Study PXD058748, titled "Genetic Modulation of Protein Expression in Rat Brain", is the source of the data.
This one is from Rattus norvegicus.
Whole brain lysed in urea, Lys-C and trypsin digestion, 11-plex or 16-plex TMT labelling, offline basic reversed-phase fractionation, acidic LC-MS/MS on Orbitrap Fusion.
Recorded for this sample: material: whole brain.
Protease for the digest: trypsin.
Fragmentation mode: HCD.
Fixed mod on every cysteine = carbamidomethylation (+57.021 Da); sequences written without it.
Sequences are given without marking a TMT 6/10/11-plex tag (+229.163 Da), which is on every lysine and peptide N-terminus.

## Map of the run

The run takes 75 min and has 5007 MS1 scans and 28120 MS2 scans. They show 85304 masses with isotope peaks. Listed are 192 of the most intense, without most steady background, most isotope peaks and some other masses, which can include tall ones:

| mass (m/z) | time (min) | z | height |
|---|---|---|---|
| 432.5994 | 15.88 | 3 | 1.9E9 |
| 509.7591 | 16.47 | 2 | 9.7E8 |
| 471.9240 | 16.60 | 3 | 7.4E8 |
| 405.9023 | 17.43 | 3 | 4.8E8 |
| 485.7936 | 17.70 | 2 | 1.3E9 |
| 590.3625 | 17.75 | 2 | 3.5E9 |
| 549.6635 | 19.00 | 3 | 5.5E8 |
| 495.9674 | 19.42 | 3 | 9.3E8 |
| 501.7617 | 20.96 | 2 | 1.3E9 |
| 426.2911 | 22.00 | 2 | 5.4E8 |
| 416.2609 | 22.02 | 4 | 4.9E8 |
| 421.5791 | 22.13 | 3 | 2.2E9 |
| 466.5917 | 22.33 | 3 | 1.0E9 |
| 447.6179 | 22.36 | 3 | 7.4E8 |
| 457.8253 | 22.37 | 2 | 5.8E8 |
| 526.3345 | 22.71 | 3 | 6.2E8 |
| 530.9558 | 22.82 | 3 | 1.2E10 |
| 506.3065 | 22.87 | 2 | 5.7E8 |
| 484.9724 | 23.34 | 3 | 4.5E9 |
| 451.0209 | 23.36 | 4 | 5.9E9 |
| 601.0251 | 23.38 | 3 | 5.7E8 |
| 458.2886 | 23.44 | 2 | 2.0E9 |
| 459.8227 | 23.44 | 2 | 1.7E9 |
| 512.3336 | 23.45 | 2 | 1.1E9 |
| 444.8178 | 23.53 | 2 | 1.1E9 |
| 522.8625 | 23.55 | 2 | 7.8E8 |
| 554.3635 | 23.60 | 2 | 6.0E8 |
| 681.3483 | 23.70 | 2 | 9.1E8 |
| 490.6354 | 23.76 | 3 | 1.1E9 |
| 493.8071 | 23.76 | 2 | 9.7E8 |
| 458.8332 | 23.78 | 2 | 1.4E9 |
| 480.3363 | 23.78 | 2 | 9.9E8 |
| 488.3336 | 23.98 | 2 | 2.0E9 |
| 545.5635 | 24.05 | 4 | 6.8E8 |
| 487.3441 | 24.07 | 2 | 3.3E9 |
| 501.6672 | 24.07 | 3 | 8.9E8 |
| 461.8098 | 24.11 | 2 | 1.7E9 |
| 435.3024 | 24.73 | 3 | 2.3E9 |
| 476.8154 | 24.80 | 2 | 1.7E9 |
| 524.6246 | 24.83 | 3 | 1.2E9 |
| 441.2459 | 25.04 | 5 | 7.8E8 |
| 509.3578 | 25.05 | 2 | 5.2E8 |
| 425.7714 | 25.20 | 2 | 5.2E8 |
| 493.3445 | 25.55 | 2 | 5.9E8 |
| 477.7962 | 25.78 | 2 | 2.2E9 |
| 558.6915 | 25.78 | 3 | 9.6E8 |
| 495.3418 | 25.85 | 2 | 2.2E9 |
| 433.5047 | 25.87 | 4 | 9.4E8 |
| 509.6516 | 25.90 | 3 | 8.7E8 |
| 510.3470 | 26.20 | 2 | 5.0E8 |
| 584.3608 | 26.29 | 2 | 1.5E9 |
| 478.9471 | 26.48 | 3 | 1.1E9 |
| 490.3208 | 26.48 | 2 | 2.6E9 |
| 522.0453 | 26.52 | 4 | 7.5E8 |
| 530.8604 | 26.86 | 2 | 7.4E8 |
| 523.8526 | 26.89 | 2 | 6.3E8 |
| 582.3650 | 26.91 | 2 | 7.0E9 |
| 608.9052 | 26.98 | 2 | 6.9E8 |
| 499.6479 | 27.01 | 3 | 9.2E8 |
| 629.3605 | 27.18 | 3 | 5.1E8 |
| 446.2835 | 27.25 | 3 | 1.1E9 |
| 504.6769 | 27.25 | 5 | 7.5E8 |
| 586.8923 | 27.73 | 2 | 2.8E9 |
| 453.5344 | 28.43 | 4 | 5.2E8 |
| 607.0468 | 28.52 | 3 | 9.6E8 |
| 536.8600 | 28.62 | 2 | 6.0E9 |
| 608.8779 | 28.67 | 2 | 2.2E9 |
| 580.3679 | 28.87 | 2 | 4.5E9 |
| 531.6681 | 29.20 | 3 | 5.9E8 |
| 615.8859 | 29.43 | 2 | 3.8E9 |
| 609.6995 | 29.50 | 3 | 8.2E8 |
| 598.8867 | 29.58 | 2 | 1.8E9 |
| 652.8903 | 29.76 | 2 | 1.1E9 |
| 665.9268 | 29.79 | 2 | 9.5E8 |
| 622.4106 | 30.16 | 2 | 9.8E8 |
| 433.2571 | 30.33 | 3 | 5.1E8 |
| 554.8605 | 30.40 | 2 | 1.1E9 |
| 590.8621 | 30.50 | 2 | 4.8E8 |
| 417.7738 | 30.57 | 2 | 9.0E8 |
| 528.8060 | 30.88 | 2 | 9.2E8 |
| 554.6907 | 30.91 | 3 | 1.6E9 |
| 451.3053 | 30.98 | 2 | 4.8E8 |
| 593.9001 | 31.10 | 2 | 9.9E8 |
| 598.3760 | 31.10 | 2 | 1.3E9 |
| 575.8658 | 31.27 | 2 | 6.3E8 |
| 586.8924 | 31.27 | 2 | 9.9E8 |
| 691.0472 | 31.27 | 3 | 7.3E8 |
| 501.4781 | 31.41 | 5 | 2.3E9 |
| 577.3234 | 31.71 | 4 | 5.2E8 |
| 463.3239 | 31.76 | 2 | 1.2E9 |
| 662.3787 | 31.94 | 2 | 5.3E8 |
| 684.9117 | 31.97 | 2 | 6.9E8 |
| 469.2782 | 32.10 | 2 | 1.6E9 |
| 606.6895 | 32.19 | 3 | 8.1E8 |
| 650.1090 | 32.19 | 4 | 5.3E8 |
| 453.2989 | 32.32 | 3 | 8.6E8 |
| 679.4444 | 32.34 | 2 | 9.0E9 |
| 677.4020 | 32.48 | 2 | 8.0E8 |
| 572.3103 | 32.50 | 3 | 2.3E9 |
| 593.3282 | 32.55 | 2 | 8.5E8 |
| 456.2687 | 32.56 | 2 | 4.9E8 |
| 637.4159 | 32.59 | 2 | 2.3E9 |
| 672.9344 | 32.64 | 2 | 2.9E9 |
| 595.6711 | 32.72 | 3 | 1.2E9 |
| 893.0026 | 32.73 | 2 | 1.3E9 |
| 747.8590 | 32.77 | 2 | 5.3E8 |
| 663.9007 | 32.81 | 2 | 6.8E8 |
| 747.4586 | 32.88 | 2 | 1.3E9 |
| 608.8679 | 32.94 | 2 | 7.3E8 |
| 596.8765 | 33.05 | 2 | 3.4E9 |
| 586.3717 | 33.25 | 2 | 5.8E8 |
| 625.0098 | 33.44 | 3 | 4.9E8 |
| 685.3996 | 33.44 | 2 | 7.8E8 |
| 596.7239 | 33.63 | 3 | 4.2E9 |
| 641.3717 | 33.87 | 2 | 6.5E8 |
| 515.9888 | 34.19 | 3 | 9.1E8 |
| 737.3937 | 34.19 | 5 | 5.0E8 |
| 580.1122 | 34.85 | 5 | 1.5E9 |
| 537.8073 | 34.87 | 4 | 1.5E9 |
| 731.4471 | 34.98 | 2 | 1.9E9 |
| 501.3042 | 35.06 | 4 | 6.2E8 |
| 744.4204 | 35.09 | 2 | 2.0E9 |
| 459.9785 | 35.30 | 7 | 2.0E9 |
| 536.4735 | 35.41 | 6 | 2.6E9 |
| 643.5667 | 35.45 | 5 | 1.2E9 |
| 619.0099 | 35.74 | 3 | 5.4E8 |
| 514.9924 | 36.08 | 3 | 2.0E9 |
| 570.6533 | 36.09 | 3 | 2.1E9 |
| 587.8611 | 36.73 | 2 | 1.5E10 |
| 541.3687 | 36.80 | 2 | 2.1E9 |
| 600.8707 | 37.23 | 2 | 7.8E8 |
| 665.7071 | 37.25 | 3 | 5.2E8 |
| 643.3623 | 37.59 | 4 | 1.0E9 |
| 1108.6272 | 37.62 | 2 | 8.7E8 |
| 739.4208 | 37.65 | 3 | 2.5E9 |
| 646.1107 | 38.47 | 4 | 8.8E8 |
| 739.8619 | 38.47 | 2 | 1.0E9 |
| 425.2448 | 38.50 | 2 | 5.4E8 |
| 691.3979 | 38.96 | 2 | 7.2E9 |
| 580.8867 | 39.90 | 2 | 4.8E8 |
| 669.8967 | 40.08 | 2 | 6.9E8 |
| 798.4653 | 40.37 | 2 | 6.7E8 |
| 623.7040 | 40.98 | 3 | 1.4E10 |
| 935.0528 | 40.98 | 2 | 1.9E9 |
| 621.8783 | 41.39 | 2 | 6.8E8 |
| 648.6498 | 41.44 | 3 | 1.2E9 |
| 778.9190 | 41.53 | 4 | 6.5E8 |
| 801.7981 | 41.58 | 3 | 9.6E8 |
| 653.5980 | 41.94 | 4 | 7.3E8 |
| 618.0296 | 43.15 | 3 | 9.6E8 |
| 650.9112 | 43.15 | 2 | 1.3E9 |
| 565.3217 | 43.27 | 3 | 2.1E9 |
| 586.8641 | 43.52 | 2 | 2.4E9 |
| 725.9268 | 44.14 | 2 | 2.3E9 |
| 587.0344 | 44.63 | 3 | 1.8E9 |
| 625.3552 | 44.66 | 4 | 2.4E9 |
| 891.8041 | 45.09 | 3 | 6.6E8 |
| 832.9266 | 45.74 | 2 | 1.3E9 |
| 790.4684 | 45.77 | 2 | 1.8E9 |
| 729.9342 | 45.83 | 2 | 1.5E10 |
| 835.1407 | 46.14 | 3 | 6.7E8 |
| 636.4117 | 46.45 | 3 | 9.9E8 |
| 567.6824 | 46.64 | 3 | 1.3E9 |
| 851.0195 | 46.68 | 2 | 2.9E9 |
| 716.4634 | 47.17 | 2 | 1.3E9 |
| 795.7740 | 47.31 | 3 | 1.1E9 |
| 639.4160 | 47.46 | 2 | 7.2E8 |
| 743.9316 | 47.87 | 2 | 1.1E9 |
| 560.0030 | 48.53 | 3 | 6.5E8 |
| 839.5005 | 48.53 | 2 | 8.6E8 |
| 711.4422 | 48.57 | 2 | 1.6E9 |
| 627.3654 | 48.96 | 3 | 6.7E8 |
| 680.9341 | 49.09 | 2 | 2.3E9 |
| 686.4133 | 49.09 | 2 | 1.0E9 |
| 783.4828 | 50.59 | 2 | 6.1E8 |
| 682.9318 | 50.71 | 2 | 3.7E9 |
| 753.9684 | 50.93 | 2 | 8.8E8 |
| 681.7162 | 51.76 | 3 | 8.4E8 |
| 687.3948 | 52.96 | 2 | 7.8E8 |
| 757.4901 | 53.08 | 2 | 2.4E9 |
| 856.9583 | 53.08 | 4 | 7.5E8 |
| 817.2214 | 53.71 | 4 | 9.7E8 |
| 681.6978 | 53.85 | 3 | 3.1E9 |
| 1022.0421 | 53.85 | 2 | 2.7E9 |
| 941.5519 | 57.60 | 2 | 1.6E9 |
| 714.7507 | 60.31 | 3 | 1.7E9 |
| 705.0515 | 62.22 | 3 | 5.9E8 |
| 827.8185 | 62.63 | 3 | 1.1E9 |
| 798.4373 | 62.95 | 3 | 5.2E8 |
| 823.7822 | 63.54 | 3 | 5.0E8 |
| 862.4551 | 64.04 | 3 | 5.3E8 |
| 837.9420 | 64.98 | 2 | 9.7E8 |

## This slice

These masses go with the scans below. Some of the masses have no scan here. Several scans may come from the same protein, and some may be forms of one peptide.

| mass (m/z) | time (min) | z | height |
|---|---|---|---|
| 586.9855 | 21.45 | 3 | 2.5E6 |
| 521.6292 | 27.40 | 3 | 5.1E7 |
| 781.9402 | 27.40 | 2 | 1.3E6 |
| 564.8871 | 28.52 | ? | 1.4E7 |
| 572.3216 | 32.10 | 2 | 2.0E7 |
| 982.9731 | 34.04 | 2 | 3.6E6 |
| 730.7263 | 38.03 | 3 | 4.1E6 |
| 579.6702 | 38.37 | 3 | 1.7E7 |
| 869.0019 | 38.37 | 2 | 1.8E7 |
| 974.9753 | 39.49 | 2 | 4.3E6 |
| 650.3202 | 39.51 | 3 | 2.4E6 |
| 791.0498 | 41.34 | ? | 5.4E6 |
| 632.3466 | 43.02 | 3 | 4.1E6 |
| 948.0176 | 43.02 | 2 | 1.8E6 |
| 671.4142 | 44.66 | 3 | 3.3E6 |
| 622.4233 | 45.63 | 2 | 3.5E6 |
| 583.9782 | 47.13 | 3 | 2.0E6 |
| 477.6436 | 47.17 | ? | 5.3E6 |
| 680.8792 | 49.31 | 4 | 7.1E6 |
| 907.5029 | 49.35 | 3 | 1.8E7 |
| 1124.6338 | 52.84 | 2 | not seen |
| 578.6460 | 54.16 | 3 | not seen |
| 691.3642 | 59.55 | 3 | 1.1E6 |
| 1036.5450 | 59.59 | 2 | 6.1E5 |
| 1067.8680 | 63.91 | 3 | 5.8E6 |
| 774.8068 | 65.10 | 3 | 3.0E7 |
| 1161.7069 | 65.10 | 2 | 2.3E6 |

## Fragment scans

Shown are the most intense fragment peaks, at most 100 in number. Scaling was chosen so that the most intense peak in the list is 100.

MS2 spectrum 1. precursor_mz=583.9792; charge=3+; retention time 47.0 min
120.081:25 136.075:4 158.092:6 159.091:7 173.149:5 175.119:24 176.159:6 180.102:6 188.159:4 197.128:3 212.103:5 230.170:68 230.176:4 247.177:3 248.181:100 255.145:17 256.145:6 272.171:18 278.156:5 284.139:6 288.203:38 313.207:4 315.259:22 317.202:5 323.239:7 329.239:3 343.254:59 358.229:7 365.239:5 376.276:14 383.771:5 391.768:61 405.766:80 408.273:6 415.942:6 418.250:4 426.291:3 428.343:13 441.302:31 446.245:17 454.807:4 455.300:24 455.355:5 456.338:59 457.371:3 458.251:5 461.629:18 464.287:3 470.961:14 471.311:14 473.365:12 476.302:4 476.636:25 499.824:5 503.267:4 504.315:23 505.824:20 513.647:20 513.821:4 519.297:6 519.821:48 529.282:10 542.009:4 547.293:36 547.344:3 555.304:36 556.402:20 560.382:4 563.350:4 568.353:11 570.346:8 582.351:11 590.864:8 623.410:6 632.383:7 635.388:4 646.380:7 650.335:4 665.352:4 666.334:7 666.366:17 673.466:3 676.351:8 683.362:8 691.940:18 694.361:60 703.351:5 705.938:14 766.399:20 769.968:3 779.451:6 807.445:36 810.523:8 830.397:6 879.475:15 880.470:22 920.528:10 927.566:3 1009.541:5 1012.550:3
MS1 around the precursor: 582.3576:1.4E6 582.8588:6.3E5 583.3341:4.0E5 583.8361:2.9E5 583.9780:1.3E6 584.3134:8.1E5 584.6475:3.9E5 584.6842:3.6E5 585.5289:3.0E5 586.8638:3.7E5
Rank 1: SETFLLM(+15.99)QPWPR
Conf.: 99%
Close rivals: none
Protein: RCG47487, isoform CRA_a (rCG_47487, A6I063)
Fragment annotation: 120.081 = immonium F; 158.092 = y1-NH3; 159.091 = immonium W; 175.119 = y1; 230.170 = cleaved tag; 255.145 = y2-NH3; 272.171 = y2; 278.156 = y4++; 317.202 = b1; 418.250 = a2; 446.245 = b2; 458.251 = y3; 519.297 = a3; 529.282 = b3-H2O; 547.293 = b3; 555.304 = y4; 666.334 = y5-NH3; 666.366 = a4; 676.351 = b4-H2O; 683.362 = y5; 694.361 = b4; 766.399 = y6-CH4SO; 779.451 = a5; 807.445 = b5; 830.397 = y6; 920.528 = b6

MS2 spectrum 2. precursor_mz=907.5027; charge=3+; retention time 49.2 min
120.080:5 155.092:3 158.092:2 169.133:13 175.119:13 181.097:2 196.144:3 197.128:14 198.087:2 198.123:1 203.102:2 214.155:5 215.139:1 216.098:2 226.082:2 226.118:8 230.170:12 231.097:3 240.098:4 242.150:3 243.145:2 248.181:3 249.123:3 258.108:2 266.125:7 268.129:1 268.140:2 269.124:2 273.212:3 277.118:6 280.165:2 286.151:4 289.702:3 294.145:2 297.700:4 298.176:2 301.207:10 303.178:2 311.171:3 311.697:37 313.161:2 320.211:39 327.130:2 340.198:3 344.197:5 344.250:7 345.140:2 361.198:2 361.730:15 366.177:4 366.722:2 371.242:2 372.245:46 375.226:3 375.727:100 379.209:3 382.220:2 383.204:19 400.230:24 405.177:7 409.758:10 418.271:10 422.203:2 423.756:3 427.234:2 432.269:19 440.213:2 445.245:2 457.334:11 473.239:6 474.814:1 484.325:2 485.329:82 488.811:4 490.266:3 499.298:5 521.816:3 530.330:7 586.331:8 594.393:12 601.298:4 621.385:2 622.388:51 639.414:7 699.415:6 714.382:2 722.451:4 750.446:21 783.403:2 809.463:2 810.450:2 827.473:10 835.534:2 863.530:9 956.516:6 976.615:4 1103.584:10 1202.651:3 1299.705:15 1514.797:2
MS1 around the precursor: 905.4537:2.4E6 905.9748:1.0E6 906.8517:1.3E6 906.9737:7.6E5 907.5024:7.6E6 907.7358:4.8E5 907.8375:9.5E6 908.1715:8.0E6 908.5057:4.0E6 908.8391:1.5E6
Rank 1: AAIHQILTENTPVFEQLSVPQR
Conf.: 99%
Close rivals: none
Protein: Tudor and KH domain-containing protein (Tdrkh, A6K2Q7)
Fragment annotation: 120.080 = immonium F; 158.092 = y1-NH3; 169.133 = internal-PV-CO; 175.119 = y1; 197.128 = internal-PV; 198.087 = internal-NT-H2O; 198.123 = internal-PQ-CO; 203.102 = internal-TE-CO; 214.155 = internal-QI-CO; 215.139 = internal-LT; 216.098 = internal-NT; 226.118 = internal-PQ; 230.170 = cleaved tag; 231.097 = internal-TE; 240.098 = internal-EQ-H2O; 242.150 = internal-QI; 249.123 = internal-FE-CO; 258.108 = internal-EQ; 266.125 = internal-HQ; 273.212 = a1; 277.118 = internal-FE; 280.165 = internal-TPV-H2O; 286.151 = y2-NH3; 298.176 = internal-TPV; 301.207 = b1; 303.178 = y2; 311.697 = b4++; 327.130 = internal-TEN-H2O; 344.197 = internal-PVF; 344.250 = a2; 345.140 = internal-TEN; 366.722 = b5-H2O++; 372.245 = b2; 375.727 = b5++; 379.209 = internal-IHQ; 382.220 = y3-H2O; 383.204 = y3-NH3; 400.230 = y3; 405.177 = internal-FEQ; 423.756 = b6-NH3++; 432.269 = b6++; 445.245 = internal-TPVF; 457.334 = a3; 473.239 = internal-PVFE; 485.329 = b3; 488.811 = b7++; 499.298 = y4; 530.330 = b8-H2O++; 586.331 = y5; 594.393 = a4; 601.298 = internal-PVFEQ; 622.388 = b4; 699.415 = y6; 714.382 = internal-PVFEQL; 722.451 = a5; 750.446 = b5; 809.463 = b13++; 810.450 = y7-NH3; 827.473 = y7; 835.534 = a6; 863.530 = b6; 956.516 = y8; 976.615 = b7; 1103.584 = y9; 1202.651 = y10; 1299.705 = y11; 1514.797 = y13

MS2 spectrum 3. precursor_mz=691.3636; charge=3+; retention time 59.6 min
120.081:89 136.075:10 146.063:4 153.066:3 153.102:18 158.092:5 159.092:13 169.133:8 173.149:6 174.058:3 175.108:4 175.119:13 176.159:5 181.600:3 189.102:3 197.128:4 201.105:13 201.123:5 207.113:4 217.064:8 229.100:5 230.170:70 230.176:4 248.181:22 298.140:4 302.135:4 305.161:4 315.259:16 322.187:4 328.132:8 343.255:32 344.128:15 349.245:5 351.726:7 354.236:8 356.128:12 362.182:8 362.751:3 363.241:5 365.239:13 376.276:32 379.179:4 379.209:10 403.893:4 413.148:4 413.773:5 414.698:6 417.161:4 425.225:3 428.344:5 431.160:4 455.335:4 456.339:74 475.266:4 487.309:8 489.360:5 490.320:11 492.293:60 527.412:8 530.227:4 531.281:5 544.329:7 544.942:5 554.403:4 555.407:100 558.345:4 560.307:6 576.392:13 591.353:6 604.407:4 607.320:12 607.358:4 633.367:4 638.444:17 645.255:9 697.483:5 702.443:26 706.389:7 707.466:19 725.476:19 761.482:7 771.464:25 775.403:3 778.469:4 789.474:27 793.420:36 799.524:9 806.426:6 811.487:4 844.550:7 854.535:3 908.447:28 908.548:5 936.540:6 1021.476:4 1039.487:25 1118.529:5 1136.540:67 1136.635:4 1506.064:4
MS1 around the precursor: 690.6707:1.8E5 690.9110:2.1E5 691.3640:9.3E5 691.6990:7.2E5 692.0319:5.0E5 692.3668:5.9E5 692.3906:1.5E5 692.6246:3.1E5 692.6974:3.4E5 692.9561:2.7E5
Rank 1: IIVM(+15.99)SFPMDSVDIGFR
Conf.: 99%
Close rivals: none
Protein: Auxilin (Dnajc6, A0A8I6AMT9)
Fragment annotation: 120.081 = immonium F; 158.092 = y1-NH3; 175.119 = y1; 201.105 = internal-PM-CO; 229.100 = internal-PM; 230.170 = cleaved tag; 302.135 = internal-DSV; 305.161 = y2-NH3; 315.259 = a1; 322.187 = y2; 343.255 = b1; 344.128 = internal-PMD; 362.182 = y3-NH3; 379.209 = y3; 417.161 = internal-DSVD; 428.344 = a2; 431.160 = internal-PMDS; 456.339 = b2; 475.266 = y4-NH3; 492.293 = y4; 527.412 = a3; 530.227 = internal-PMDSV; 555.407 = b3; 607.320 = y5; 638.444 = b4-CH4SO; 645.255 = internal-PMDSVD; 702.443 = b4; 706.389 = y6; 725.476 = b5-CH4SO; 761.482 = a5; 771.464 = b5-H2O; 775.403 = y7-H2O; 789.474 = b5; 793.420 = y7; 908.447 = y8; 908.548 = a6; 936.540 = b6; 1021.476 = y9-H2O; 1039.487 = y9; 1118.529 = y10-H2O; 1136.540 = y10

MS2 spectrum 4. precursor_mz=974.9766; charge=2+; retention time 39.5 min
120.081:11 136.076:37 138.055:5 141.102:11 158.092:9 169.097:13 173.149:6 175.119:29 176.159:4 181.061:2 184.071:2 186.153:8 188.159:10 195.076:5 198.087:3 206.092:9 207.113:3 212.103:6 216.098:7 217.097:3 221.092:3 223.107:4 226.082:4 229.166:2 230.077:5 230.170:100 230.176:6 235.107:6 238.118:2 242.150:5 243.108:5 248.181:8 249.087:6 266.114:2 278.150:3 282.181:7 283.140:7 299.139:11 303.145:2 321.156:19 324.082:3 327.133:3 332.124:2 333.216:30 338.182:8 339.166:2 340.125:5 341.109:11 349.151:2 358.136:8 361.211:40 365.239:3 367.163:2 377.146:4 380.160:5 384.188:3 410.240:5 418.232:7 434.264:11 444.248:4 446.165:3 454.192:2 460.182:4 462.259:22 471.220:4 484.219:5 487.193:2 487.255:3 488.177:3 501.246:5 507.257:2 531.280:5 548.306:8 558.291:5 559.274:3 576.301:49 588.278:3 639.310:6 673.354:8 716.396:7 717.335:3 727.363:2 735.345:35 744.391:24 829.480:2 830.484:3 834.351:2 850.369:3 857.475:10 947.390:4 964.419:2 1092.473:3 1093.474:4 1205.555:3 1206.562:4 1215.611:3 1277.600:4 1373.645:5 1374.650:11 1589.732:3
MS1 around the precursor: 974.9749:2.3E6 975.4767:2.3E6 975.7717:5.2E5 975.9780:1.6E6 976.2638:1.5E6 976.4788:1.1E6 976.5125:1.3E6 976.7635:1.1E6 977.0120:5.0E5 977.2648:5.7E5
Rank 1: MTNPAIQNDFSYYR
Conf.: 99%
Close rivals: none
Protein: Fam49b protein (Cyrib, B2GUZ9)
Fragment annotation: 120.081 = immonium F; 136.076 = immonium Y; 141.102 = internal-PA-CO; 158.092 = y1-NH3; 169.097 = internal-PA; 175.119 = y1; 198.087 = internal-TN-H2O; 207.113 = internal-FS-CO; 212.103 = internal-NP; 216.098 = internal-TN; 217.097 = internal-FS-H2O; 230.077 = internal-ND; 230.170 = cleaved tag; 235.107 = internal-FS; 242.150 = internal-IQ; 243.108 = internal-QN; 282.181 = internal-PAI; 283.140 = internal-NPA; 299.139 = internal-YY-CO; 321.156 = y2-NH3; 327.133 = internal-YY; 333.216 = a1; 338.182 = y2; 358.136 = internal-QND; 361.211 = b1; 377.146 = internal-NDF; 384.188 = internal-TNPA; 410.240 = internal-PAIQ; 434.264 = a2; 444.248 = b2-H2O; 462.259 = b2; 471.220 = internal-IQND; 484.219 = y3-NH3; 501.246 = y3; 548.306 = a3; 558.291 = b3-H2O; 559.274 = b3-NH3; 576.301 = b3; 588.278 = y4; 639.310 = internal-PAIQND; 673.354 = b4; 716.396 = a5; 717.335 = y5-H2O; 727.363 = b5-NH3; 735.345 = y5; 744.391 = b5; 829.480 = a6; 850.369 = y6; 857.475 = b6; 947.390 = y7-NH3; 964.419 = y7; 1092.473 = y8; 1205.555 = y9; 1206.562 = y9 M+1; 1373.645 = y11

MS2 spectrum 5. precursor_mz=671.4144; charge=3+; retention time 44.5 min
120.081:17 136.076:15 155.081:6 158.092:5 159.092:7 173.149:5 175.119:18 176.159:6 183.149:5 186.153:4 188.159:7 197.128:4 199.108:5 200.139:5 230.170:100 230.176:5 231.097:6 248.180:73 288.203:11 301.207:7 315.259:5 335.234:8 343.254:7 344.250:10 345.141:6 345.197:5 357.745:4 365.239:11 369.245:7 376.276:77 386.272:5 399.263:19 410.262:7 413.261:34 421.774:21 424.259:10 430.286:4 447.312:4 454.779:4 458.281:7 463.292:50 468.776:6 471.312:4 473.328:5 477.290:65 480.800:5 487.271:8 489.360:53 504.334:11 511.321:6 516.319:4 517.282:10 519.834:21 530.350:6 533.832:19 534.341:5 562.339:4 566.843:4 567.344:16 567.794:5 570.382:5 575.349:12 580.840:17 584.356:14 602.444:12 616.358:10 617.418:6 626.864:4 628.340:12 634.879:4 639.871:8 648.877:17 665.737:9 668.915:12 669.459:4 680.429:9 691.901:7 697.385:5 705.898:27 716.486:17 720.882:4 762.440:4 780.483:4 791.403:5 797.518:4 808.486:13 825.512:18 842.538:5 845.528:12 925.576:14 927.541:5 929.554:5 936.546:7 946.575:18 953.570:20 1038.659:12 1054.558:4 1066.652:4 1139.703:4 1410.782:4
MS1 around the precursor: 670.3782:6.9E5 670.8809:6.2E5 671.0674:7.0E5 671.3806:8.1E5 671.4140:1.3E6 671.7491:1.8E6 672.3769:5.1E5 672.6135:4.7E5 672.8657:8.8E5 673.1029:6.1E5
Rank 1: RPTLQQITENLIK
Conf.: 99%
Close rivals: none
Protein: BMP/retinoic acid-inducible neural-specific protein 3 (Brinp3, Q8K1M7)
Fragment annotation: 199.108 = internal-PT; 230.170 = cleaved tag; 231.097 = internal-TE; 345.141 = internal-TEN; 376.276 = y1; 386.272 = b1; 413.261 = b5++; 468.776 = b6-NH3++; 477.290 = b6++; 489.360 = y2; 533.832 = b7++; 567.344 = b3-NH3; 575.349 = b8-H2O++; 584.356 = b8++; 602.444 = y3; 639.871 = b9-H2O++; 648.877 = b9++; 665.737 = precursor-NH3+++; 680.429 = b4-NH3; 697.385 = b10-NH3++; 705.898 = b10++; 716.486 = y4; 762.440 = b11++; 797.518 = a5; 808.486 = b5-NH3; 825.512 = b5; 845.528 = y5; 925.576 = a6; 929.554 = y6-NH3; 936.546 = b6-NH3; 946.575 = y6; 953.570 = b6; 1038.659 = a7; 1066.652 = b7; 1410.782 = b10

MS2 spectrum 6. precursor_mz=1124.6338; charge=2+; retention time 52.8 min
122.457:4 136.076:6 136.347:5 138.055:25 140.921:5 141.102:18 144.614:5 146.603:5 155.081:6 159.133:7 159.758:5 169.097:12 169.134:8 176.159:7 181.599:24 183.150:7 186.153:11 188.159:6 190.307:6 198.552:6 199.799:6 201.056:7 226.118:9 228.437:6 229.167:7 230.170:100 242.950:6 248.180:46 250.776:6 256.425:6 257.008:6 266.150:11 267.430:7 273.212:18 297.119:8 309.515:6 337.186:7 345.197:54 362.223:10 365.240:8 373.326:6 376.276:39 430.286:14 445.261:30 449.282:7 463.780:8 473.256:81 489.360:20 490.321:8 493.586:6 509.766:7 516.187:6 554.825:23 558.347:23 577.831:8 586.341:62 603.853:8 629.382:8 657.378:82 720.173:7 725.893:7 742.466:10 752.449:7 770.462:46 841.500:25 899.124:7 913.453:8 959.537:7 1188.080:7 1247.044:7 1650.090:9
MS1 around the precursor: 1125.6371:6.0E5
Rank 1: DQLALAIGTLGENM(+15.99)SLK
Conf.: 99%
Close rivals: none
Protein: Elongation factor Ts, mitochondrial (Tsfm, Q9QYU2)
Fragment annotation: 230.170 = cleaved tag; 345.197 = b1; 376.276 = y1; 445.261 = a2; 473.256 = b2; 489.360 = y2; 558.347 = a3; 586.341 = b3; 629.382 = a4; 657.378 = b4; 742.466 = a5; 752.449 = b5-H2O; 770.462 = b5; 841.500 = b6; 959.537 = y7-CH4SO

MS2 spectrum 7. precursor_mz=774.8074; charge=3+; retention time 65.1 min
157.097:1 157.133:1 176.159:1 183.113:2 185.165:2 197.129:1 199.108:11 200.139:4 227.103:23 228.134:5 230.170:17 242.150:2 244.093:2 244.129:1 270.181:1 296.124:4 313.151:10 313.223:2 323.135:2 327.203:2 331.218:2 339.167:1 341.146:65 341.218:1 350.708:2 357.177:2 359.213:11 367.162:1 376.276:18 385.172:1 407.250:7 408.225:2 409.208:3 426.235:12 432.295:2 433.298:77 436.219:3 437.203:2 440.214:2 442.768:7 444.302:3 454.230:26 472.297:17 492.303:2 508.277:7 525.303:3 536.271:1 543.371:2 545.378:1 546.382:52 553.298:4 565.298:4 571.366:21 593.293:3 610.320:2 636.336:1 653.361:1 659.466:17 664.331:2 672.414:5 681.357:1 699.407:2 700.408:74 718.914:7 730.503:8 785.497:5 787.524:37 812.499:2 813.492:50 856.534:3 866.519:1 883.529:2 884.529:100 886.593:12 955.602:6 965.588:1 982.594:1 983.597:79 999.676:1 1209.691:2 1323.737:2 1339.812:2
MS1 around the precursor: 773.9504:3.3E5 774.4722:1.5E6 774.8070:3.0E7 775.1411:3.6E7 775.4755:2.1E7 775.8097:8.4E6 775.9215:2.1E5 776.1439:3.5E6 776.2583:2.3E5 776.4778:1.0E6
Rank 1: ELVEIAVPENLVGAILGK
Conf.: 99%
Close rivals: none
Protein: NOVA alternative splicing regulator 2 (Nova2, F1M4H5)
Fragment annotation: 157.097 = internal-VG; 197.129 = internal-VP; 199.108 = internal-PE-CO; 200.139 = internal-NL-CO; 227.103 = internal-PE; 228.134 = internal-NL; 230.170 = cleaved tag; 242.150 = internal-GAI; 244.093 = internal-EN; 270.181 = internal-LVG; 323.135 = internal-PEN-H2O; 327.203 = internal-NLV; 331.218 = a1; 339.167 = internal-ENL-H2O; 341.146 = internal-PEN; 341.218 = internal-LVGA; 357.177 = internal-ENL; 359.213 = b1; 376.276 = y1; 433.298 = y2; 440.214 = internal-VPEN; 444.302 = a2; 454.230 = internal-PENL; 472.297 = b2; 543.371 = a3; 546.382 = y3; 553.298 = internal-PENLV; 571.366 = b3; 610.320 = internal-PENLVG; 659.466 = y4; 672.414 = a4; 700.408 = b4; 730.503 = y5; 785.497 = a5; 787.524 = y6; 813.492 = b5; 856.534 = a6; 866.519 = b6-H2O; 884.529 = b6; 886.593 = y7; 955.602 = a7; 965.588 = b7-H2O; 983.597 = b7; 999.676 = y8; 1209.691 = b9; 1323.737 = b10; 1339.812 = y11

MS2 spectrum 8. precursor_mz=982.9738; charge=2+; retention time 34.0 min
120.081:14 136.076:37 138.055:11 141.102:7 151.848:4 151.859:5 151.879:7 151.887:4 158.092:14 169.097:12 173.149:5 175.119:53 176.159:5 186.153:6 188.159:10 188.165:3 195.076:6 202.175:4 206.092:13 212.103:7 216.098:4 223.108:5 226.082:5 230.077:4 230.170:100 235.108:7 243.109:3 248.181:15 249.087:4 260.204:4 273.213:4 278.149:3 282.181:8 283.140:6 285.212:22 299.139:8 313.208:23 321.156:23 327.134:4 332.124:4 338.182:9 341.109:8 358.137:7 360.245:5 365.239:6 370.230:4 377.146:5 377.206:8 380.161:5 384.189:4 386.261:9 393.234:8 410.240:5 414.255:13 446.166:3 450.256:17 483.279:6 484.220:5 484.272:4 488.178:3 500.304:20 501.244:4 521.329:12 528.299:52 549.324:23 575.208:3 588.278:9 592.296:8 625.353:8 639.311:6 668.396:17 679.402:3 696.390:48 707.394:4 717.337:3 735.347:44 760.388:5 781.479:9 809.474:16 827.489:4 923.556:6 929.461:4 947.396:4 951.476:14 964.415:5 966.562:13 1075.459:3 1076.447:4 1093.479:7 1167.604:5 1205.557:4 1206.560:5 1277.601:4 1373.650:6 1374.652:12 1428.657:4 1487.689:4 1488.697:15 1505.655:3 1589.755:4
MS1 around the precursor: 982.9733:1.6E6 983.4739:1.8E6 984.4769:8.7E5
Against scan 4, this peptide measures about 15.99 Da heavier. The peaks in common include that scan's y1, y2, y3, y4, y5, y7, y9 and y11. Moved by the same mass: scan 4's b1 to 377.206, b3 to 592.296, b5 to 760.388.
Rank 1: M(+15.99)TNPAIQNDFSYYR
Conf.: 99%
Close rivals: none
Protein: Fam49b protein (Cyrib, B2GUZ9)
Fragment annotation: 120.081 = immonium F; 136.076 = immonium Y; 158.092 = y1-NH3; 175.119 = y1; 230.170 = cleaved tag; 282.181 = internal-PAI; 283.140 = internal-NPA; 321.156 = y2-NH3; 338.182 = y2; 358.137 = internal-QND; 377.146 = internal-NDF; 377.206 = b1; 384.189 = internal-TNPA; 410.240 = internal-PAIQ; 414.255 = b2-CH4SO; 450.256 = a2; 484.220 = y3-NH3; 501.244 = y3; 528.299 = b3-CH4SO; 588.278 = y4; 592.296 = b3; 625.353 = b4-CH4SO; 639.311 = internal-PAIQND; 696.390 = b5-CH4SO; 717.337 = y5-H2O; 735.347 = y5; 760.388 = b5; 809.474 = b6-CH4SO; 947.396 = y7-NH3; 964.415 = y7; 1205.557 = y9; 1206.560 = y9 M+1; 1373.650 = y11; 1487.689 = y12

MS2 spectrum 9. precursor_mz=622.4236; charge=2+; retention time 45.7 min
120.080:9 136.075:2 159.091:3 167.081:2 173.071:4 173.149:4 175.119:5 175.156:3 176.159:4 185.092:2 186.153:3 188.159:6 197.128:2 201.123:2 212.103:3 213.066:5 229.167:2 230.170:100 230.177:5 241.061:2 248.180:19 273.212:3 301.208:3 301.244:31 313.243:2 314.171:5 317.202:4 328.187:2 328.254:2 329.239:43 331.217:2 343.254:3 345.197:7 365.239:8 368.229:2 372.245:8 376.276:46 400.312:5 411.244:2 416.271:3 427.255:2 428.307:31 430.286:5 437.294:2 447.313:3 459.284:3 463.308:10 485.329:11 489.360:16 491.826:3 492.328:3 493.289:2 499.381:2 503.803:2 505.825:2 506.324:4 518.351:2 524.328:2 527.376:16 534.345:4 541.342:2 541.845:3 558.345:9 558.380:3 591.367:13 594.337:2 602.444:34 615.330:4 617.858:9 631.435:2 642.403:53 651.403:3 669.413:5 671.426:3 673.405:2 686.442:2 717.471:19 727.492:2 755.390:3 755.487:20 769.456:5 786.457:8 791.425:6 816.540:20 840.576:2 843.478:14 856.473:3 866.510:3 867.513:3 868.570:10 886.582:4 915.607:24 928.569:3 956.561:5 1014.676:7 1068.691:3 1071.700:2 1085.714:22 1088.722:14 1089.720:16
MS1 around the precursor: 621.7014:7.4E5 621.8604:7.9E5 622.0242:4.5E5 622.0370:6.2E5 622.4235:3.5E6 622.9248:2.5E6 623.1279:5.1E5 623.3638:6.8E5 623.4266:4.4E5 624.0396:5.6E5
Rank 1: VVVDLLK
Conf.: 98%
Close rivals: none
Protein: E3 ubiquitin-protein ligase HERC2 (Herc2, A0A0G2JUC9)
Fragment annotation: 230.170 = cleaved tag; 301.244 = a1; 314.171 = internal-VVD; 328.187 = internal-VDL; 329.239 = b1; 376.276 = y1; 400.312 = a2; 427.255 = internal-VVDL; 428.307 = b2; 489.360 = y2; 499.381 = a3; 527.376 = b3; 602.444 = y3; 642.403 = b4; 717.471 = y4; 727.492 = a5; 755.487 = b5; 816.540 = y5; 840.576 = a6; 868.570 = b6; 915.607 = y6

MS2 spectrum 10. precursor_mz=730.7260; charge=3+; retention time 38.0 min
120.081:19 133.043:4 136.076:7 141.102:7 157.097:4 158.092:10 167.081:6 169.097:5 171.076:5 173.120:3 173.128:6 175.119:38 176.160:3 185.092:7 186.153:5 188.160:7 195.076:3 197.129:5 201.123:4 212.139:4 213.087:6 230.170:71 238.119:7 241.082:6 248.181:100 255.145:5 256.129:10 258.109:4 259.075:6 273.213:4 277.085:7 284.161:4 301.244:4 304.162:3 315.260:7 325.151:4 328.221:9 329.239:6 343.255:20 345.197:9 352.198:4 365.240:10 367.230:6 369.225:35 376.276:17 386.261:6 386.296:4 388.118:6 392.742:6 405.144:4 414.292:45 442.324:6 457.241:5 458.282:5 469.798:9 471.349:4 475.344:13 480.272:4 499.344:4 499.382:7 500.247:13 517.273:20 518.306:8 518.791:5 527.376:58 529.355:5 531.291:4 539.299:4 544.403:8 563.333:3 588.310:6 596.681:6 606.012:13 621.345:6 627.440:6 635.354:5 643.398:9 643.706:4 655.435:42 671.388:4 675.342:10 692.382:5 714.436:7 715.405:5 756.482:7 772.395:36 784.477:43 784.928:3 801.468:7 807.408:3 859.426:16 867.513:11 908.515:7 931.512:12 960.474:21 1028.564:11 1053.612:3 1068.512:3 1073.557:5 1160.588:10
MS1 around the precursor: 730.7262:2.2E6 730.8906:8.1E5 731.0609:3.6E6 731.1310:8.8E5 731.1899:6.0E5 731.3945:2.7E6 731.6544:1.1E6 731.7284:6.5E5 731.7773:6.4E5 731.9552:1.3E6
Rank 1: LAIQEM(+15.99)VSLTSPSAPASSR
Conf.: 99%
Close rivals: none
Protein: PTPRF interacting protein alpha 3 (Ppfia3, A0A8I5XV57)
Fragment annotation: 158.092 = y1-NH3; 175.119 = y1; 230.170 = cleaved tag; 238.119 = internal-PSA-H2O; 256.129 = internal-PSA; 315.260 = a1; 343.255 = b1; 386.296 = a2; 405.144 = internal-QEM(+15.99); 414.292 = b2; 499.382 = a3; 500.247 = y5-NH3; 517.273 = y5; 527.376 = b3; 588.310 = y6; 627.440 = a4; 655.435 = b4; 675.342 = y7; 756.482 = a5; 772.395 = y8; 784.477 = b5; 859.426 = y9; 867.513 = b6-CH4SO; 931.512 = b6; 960.474 = y10; 1053.612 = b8-CH4SO; 1073.557 = y11; 1160.588 = y12

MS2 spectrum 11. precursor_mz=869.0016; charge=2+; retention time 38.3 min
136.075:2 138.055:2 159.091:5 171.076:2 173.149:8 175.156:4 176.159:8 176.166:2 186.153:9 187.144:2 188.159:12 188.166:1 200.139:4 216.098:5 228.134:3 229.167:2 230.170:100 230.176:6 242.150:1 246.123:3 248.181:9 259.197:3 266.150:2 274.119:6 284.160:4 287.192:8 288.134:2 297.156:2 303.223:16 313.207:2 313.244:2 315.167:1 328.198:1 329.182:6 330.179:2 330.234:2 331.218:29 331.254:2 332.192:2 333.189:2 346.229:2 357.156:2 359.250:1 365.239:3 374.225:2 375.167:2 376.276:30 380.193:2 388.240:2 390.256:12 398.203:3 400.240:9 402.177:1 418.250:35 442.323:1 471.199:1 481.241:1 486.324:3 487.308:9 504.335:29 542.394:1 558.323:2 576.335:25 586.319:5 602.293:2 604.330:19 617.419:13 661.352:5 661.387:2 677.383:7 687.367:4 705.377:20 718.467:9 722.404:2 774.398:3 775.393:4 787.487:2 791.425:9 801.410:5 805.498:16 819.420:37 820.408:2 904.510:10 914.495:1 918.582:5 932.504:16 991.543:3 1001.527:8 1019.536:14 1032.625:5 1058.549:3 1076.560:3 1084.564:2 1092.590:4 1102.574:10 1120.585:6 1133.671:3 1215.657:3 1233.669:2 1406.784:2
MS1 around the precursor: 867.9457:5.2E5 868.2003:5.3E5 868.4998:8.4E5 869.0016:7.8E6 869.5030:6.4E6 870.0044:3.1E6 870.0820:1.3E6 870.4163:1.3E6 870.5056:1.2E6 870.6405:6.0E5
Rank 1: TSWTNLSTIQK
Conf.: 99%
Close rivals: none
Protein: Tudor and KH domain-containing protein (Tdrkh, A6K2Q7)
Fragment annotation: 159.091 = immonium W; 200.139 = internal-NL-CO; 216.098 = internal-TN; 228.134 = internal-NL; 230.170 = cleaved tag; 242.150 = internal-IQ; 246.123 = internal-SW-CO; 274.119 = internal-SW; 288.134 = internal-WT; 297.156 = internal-NLS-H2O; 303.223 = a1; 315.167 = internal-NLS; 329.182 = internal-TNL; 331.218 = b1; 357.156 = internal-SWT-H2O; 359.250 = y1-NH3; 375.167 = internal-SWT; 376.276 = y1; 390.256 = a2; 400.240 = b2-H2O; 402.177 = internal-WTN; 418.250 = b2; 486.324 = y2-H2O; 487.308 = y2-NH3; 504.335 = y2; 576.335 = a3; 586.319 = b3-H2O; 604.330 = b3; 617.419 = y3; 677.383 = a4; 687.367 = b4-H2O; 705.377 = b4; 718.467 = y4; 787.487 = y5-H2O; 791.425 = a5; 801.410 = b5-H2O; 805.498 = y5; 819.420 = b5; 904.510 = a6; 914.495 = b6-H2O; 918.582 = y6; 932.504 = b6; 991.543 = a7; 1001.527 = b7-H2O; 1019.536 = b7; 1032.625 = y7; 1092.590 = a8; 1102.574 = b8-H2O; 1120.585 = b8; 1133.671 = y8; 1215.657 = b9-H2O; 1233.669 = b9; 1406.784 = y10

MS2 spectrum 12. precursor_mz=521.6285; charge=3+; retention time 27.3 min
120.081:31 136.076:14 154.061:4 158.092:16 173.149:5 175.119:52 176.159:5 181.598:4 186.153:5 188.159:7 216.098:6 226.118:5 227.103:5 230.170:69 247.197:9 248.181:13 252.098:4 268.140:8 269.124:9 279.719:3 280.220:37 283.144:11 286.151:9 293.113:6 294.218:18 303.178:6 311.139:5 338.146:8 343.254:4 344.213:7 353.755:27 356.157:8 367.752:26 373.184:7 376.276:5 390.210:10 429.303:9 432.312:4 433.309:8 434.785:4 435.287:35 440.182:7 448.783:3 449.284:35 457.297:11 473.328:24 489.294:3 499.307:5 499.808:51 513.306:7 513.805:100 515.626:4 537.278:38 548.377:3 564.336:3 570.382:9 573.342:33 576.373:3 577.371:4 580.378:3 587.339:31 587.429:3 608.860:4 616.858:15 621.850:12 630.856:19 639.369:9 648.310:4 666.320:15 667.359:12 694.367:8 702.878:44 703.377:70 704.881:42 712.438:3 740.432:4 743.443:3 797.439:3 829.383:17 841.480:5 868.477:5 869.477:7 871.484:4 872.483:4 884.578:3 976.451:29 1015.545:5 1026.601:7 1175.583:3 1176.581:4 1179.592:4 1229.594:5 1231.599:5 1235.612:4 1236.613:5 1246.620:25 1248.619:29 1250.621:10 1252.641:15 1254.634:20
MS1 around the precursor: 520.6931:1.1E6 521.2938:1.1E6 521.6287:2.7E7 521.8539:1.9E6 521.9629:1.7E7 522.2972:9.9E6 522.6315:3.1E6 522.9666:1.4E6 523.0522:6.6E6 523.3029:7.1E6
Rank 1: KFYEFSQR
Conf.: 99%
Close rivals: none
Protein: Fam49b protein (Cyrib, B2GUZ9)
Fragment annotation: 120.081 = immonium F; 136.076 = immonium Y; 158.092 = y1-NH3; 175.119 = y1; 230.170 = cleaved tag; 286.151 = y2-NH3; 294.218 = b1++; 303.178 = y2; 367.752 = b2++; 373.184 = y3-NH3; 390.210 = y3; 440.182 = internal-FYE; 449.284 = b3++; 513.805 = b4++; 515.626 = precursor-H2O+++; 537.278 = y4; 587.339 = b5++; 587.429 = b1; 621.850 = b6-H2O++; 630.856 = b6++; 648.310 = y5-H2O; 666.320 = y5; 829.383 = y6; 976.451 = y7; 1026.601 = b4

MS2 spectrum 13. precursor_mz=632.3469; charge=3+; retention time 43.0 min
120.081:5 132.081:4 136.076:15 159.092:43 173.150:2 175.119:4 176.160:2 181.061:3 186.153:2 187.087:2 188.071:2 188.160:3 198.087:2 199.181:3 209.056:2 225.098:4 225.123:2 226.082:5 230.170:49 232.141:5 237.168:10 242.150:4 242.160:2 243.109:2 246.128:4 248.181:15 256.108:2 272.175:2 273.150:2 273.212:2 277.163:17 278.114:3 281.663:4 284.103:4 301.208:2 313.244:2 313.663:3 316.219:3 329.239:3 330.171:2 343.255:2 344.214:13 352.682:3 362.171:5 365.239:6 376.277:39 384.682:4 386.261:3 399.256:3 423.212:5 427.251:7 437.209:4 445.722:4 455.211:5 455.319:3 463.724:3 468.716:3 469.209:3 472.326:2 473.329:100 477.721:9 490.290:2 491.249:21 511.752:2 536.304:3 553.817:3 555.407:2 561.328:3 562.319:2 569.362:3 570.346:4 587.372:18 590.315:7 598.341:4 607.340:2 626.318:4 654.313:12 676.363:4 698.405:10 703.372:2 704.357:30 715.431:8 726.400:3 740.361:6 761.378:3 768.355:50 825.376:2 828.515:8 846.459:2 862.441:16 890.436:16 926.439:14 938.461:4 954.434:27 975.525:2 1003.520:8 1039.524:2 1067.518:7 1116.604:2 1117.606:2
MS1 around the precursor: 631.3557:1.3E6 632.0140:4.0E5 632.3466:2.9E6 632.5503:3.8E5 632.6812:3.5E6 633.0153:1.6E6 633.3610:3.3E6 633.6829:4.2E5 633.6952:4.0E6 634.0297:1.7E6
Rank 1: NM(+15.99)YNWLLQNPK
Conf.: 99%
Close rivals: none
Protein: Auxilin (Dnajc6, A0A8I6AMT9)
Fragment annotation: 136.076 = immonium Y; 159.092 = immonium W; 230.170 = cleaved tag; 237.168 = y2++; 242.150 = internal-LQ; 243.109 = internal-QN; 278.114 = internal-YN; 316.219 = a1; 344.214 = b1; 376.277 = y1; 427.251 = b2-CH4SO; 455.319 = y2-H2O; 473.329 = y2; 491.249 = b2; 569.362 = y3-H2O; 570.346 = y3-NH3; 587.372 = y3; 590.315 = b3-CH4SO; 626.318 = a3; 654.313 = b3; 698.405 = y4-NH3; 704.357 = b4-CH4SO; 715.431 = y4; 740.361 = a4; 768.355 = b4; 828.515 = y5; 890.436 = b5-CH4SO; 926.439 = a5; 954.434 = b5; 1003.520 = b6-CH4SO; 1039.524 = a6; 1067.518 = b6; 1116.604 = b7-CH4SO; 1117.606 = b7-CH4SO M+1

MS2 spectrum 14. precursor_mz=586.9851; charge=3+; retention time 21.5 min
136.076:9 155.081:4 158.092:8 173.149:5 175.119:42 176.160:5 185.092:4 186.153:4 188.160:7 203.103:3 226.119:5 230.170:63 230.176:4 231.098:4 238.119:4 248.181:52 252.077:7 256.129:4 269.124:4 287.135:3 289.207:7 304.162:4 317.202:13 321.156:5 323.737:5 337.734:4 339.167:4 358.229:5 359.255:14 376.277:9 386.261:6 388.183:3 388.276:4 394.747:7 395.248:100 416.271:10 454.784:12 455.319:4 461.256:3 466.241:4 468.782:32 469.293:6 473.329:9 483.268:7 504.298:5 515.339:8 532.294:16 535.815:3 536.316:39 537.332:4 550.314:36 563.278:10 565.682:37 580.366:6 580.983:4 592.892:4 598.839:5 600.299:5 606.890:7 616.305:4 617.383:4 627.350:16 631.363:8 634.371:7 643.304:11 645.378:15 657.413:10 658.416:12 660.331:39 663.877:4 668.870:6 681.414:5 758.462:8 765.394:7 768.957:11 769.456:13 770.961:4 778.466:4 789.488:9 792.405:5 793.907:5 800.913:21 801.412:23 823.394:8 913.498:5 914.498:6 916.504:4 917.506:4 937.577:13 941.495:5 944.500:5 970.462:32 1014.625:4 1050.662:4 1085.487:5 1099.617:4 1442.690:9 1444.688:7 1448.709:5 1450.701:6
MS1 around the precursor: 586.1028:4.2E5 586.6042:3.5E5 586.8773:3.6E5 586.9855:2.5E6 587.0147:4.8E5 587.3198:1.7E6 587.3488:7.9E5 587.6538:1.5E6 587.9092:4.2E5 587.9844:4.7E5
Rank 1: SKDFYPGTTER
Conf.: 99%
Close rivals: none
Protein: NOVA alternative splicing regulator 2 (Nova2, F1M4H5)
Fragment annotation: 136.076 = immonium Y; 158.092 = y1-NH3; 175.119 = y1; 230.170 = cleaved tag; 238.119 = internal-PGT-H2O; 256.129 = internal-PGT; 287.135 = y2-NH3; 289.207 = a1; 304.162 = y2; 317.202 = b1; 337.734 = b2++; 388.183 = y3-NH3; 395.248 = b3++; 468.782 = b4++; 550.314 = b5++; 563.278 = y5; 580.983 = precursor-H2O+++; 598.839 = b6++; 627.350 = b7++; 643.304 = y6-NH3; 660.331 = y6; 668.870 = b8-H2O++; 789.488 = b3; 823.394 = y7; 970.462 = y8; 1085.487 = y9; 1099.617 = b5

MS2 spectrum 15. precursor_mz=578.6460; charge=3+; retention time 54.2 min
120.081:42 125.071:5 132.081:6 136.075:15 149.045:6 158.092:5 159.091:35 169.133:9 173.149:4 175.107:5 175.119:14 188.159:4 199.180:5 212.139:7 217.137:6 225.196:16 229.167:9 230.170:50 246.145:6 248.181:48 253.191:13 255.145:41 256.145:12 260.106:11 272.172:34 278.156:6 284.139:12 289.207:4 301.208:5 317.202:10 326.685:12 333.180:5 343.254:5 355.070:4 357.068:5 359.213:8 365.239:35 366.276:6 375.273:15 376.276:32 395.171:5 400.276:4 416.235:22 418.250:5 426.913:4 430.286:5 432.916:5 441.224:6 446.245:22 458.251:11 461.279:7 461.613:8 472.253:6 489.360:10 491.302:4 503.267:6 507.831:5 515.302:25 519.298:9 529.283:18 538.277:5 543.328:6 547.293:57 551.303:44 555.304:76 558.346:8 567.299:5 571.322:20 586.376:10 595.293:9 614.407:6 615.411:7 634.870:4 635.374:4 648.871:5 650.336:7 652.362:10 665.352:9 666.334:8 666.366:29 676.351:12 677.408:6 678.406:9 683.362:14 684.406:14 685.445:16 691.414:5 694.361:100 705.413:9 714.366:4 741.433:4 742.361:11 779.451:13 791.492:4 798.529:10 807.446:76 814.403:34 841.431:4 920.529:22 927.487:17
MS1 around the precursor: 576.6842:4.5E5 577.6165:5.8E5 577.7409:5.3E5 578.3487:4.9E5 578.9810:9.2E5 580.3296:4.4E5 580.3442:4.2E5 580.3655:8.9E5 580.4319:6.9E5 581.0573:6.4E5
Against scan 1, the neutral mass is about 16.00 Da lighter. Shared peaks include scan 1's b5, b6, y1, y2, y3, y4, y4++ and y5. Moved by the same mass: that scan's y6 to 814.403.
Rank 1: SETFLLMQPWPR
Conf.: 99%
Close rivals: none
Protein: RCG47487, isoform CRA_a (rCG_47487, A6I063)
Fragment annotation: 120.081 = immonium F; 158.092 = y1-NH3; 159.091 = immonium W; 175.119 = y1; 230.170 = cleaved tag; 255.145 = y2-NH3; 256.145 = internal-PW-CO; 260.106 = internal-MQ; 272.172 = y2; 278.156 = y4++; 284.139 = internal-PW; 289.207 = a1; 317.202 = b1; 418.250 = a2; 441.224 = y3-NH3; 446.245 = b2; 458.251 = y3; 519.298 = a3; 529.283 = b3-H2O; 538.277 = y4-NH3; 547.293 = b3; 555.304 = y4; 666.334 = y5-NH3; 666.366 = a4; 676.351 = b4-H2O; 683.362 = y5; 694.361 = b4; 779.451 = a5; 807.446 = b5; 814.403 = y6; 920.529 = b6; 927.487 = y7

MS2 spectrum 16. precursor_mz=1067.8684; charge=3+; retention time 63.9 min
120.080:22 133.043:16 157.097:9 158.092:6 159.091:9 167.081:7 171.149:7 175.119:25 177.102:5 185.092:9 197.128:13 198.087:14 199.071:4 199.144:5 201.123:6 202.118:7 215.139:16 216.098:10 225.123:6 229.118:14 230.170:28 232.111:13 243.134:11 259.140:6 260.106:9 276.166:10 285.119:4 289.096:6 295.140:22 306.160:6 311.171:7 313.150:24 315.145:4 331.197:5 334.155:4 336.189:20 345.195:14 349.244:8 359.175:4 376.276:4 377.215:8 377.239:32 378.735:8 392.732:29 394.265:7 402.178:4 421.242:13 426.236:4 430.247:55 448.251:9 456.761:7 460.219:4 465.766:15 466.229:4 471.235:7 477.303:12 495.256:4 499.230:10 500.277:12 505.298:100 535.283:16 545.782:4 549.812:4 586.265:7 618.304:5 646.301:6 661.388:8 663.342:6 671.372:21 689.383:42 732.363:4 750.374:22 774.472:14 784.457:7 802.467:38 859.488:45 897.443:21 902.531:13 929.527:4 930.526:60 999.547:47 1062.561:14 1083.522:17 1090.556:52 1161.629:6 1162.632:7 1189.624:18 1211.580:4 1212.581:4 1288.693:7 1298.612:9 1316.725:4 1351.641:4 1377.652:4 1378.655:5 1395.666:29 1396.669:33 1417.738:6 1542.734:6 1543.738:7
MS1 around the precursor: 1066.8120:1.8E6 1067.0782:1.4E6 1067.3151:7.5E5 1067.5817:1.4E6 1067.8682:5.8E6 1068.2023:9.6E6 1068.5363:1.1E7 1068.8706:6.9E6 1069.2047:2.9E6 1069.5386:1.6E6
Rank 1: FQPSLGACVVELEFPSQWFSQSATTR
Conf.: 99%
Close rivals: none
Protein: RCG47487, isoform CRA_a (rCG_47487, A6I063)
Fragment annotation: 120.080 = immonium F; 133.043 = immonium C(cam); 157.097 = internal-PS-CO; 158.092 = y1-NH3; 159.091 = immonium W; 167.081 = internal-PS-H2O; 171.149 = internal-VV-CO; 175.119 = y1; 185.092 = internal-PS; 198.087 = internal-SQ-H2O; 199.144 = internal-VV; 201.123 = internal-SL; 215.139 = internal-EL-CO; 216.098 = internal-SQ; 225.123 = internal-EL-H2O; 229.118 = internal-VE; 230.170 = cleaved tag; 232.111 = internal-CV-CO; 243.134 = internal-EL; 259.140 = y2-NH3; 260.106 = internal-CV; 276.166 = y2; 289.096 = internal-GAC; 295.140 = internal-QPS-H2O; 306.160 = internal-WF-CO; 313.150 = internal-QPS; 315.145 = internal-QW; 334.155 = internal-WF; 349.244 = a1; 359.175 = internal-CVV; 377.215 = y3; 377.239 = b1; 402.178 = internal-SQW; 426.236 = internal-QPSL; 448.251 = y4; 460.219 = internal-FPSQ; 477.303 = a2; 499.230 = internal-PSQW; 505.298 = b2; 535.283 = y5; 586.265 = internal-PSLGAC; 646.301 = internal-PSQWF; 661.388 = a4; 663.342 = y6; 671.372 = b4-H2O; 689.383 = b4; 732.363 = y7-H2O; 750.374 = y7; 774.472 = a5; 784.457 = b5-H2O; 802.467 = b5; 859.488 = b6; 897.443 = y8; 902.531 = a7; 930.526 = b7; 1062.561 = a8; 1083.522 = y9; 1090.556 = b8; 1161.629 = a9; 1162.632 = a9 M+1; 1189.624 = b9; 1211.580 = y10; 1212.581 = y10 M+1; 1288.693 = b10; 1298.612 = y11; 1377.652 = y12-H2O; 1378.655 = y12-H2O M+1; 1395.666 = y12; 1396.669 = y12 M+1; 1417.738 = b11; 1542.734 = y13; 1543.738 = y13 M+1

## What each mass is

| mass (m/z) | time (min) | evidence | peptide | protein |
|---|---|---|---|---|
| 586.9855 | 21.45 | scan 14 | SKDFYPGTTER | Nova2 |
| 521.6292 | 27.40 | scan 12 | KFYEFSQR | Cyrib |
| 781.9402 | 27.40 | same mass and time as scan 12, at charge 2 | KFYEFSQR | Cyrib |
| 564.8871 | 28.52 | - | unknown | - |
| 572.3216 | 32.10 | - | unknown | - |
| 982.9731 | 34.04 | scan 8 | M(+15.99)TNPAIQNDFSYYR | Cyrib |
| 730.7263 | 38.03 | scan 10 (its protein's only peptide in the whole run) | LAIQEM(+15.99)VSLTSPSAPASSR | Ppfia3 (rests on one peptide) |
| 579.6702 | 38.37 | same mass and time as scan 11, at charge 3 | TSWTNLSTIQK | Tdrkh |
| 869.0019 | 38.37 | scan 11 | TSWTNLSTIQK | Tdrkh |
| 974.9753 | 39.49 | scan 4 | MTNPAIQNDFSYYR | Cyrib |
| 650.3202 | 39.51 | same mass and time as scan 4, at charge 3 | MTNPAIQNDFSYYR | Cyrib |
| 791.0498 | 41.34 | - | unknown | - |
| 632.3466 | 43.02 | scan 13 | NM(+15.99)YNWLLQNPK | Dnajc6 |
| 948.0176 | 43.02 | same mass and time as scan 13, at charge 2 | NM(+15.99)YNWLLQNPK | Dnajc6 |
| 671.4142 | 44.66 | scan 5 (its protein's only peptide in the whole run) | RPTLQQITENLIK | Brinp3 (rests on one peptide) |
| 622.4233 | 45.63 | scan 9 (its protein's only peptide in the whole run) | VVVDLLK | Herc2 (rests on one peptide) |
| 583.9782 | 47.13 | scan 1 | SETFLLM(+15.99)QPWPR | RCG47487, isoform CRA_a (A6I063) |
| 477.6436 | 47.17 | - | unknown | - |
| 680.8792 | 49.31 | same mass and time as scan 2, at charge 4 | AAIHQILTENTPVFEQLSVPQR | Tdrkh |
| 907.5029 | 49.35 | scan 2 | AAIHQILTENTPVFEQLSVPQR | Tdrkh |
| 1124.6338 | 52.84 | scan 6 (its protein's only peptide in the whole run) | DQLALAIGTLGENM(+15.99)SLK | Tsfm (rests on one peptide) |
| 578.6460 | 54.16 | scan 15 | SETFLLMQPWPR | RCG47487, isoform CRA_a (A6I063) |
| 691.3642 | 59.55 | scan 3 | IIVM(+15.99)SFPMDSVDIGFR | Dnajc6 |
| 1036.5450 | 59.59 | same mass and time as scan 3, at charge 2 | IIVM(+15.99)SFPMDSVDIGFR | Dnajc6 |
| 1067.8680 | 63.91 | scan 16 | FQPSLGACVVELEFPSQWFSQSATTR | RCG47487, isoform CRA_a (A6I063) |
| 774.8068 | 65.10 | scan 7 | ELVEIAVPENLVGAILGK | Nova2 |
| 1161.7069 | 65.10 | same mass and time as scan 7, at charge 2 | ELVEIAVPENLVGAILGK | Nova2 |

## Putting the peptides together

- Scans 1, 15 and 16: 2 peptides of RCG47487, isoform CRA_a (rCG_47487, A6I063). These scans cover residues 74-85 and 181-206 of its 914 residues.
- Scans 2 and 11: 2 peptides of Tudor and KH domain-containing protein (Tdrkh, A6K2Q7). These scans cover residues 6-16 and 113-134 of its 560 residues.
- Scans 3 and 13: 2 peptides of Auxilin (Dnajc6, A0A8I6AMT9). These scans cover residues 128-143 and 202-212 of its 968 residues.
- Scans 4, 8 and 12: 2 peptides of Fam49b protein (Cyrib, B2GUZ9). These scans cover residues 92-99 and 147-160 of its 324 residues.
- Scans 7 and 14: 2 peptides of NOVA alternative splicing regulator 2 (Nova2, F1M4H5). These scans cover residues 135-145 and 471-488 of its 656 residues.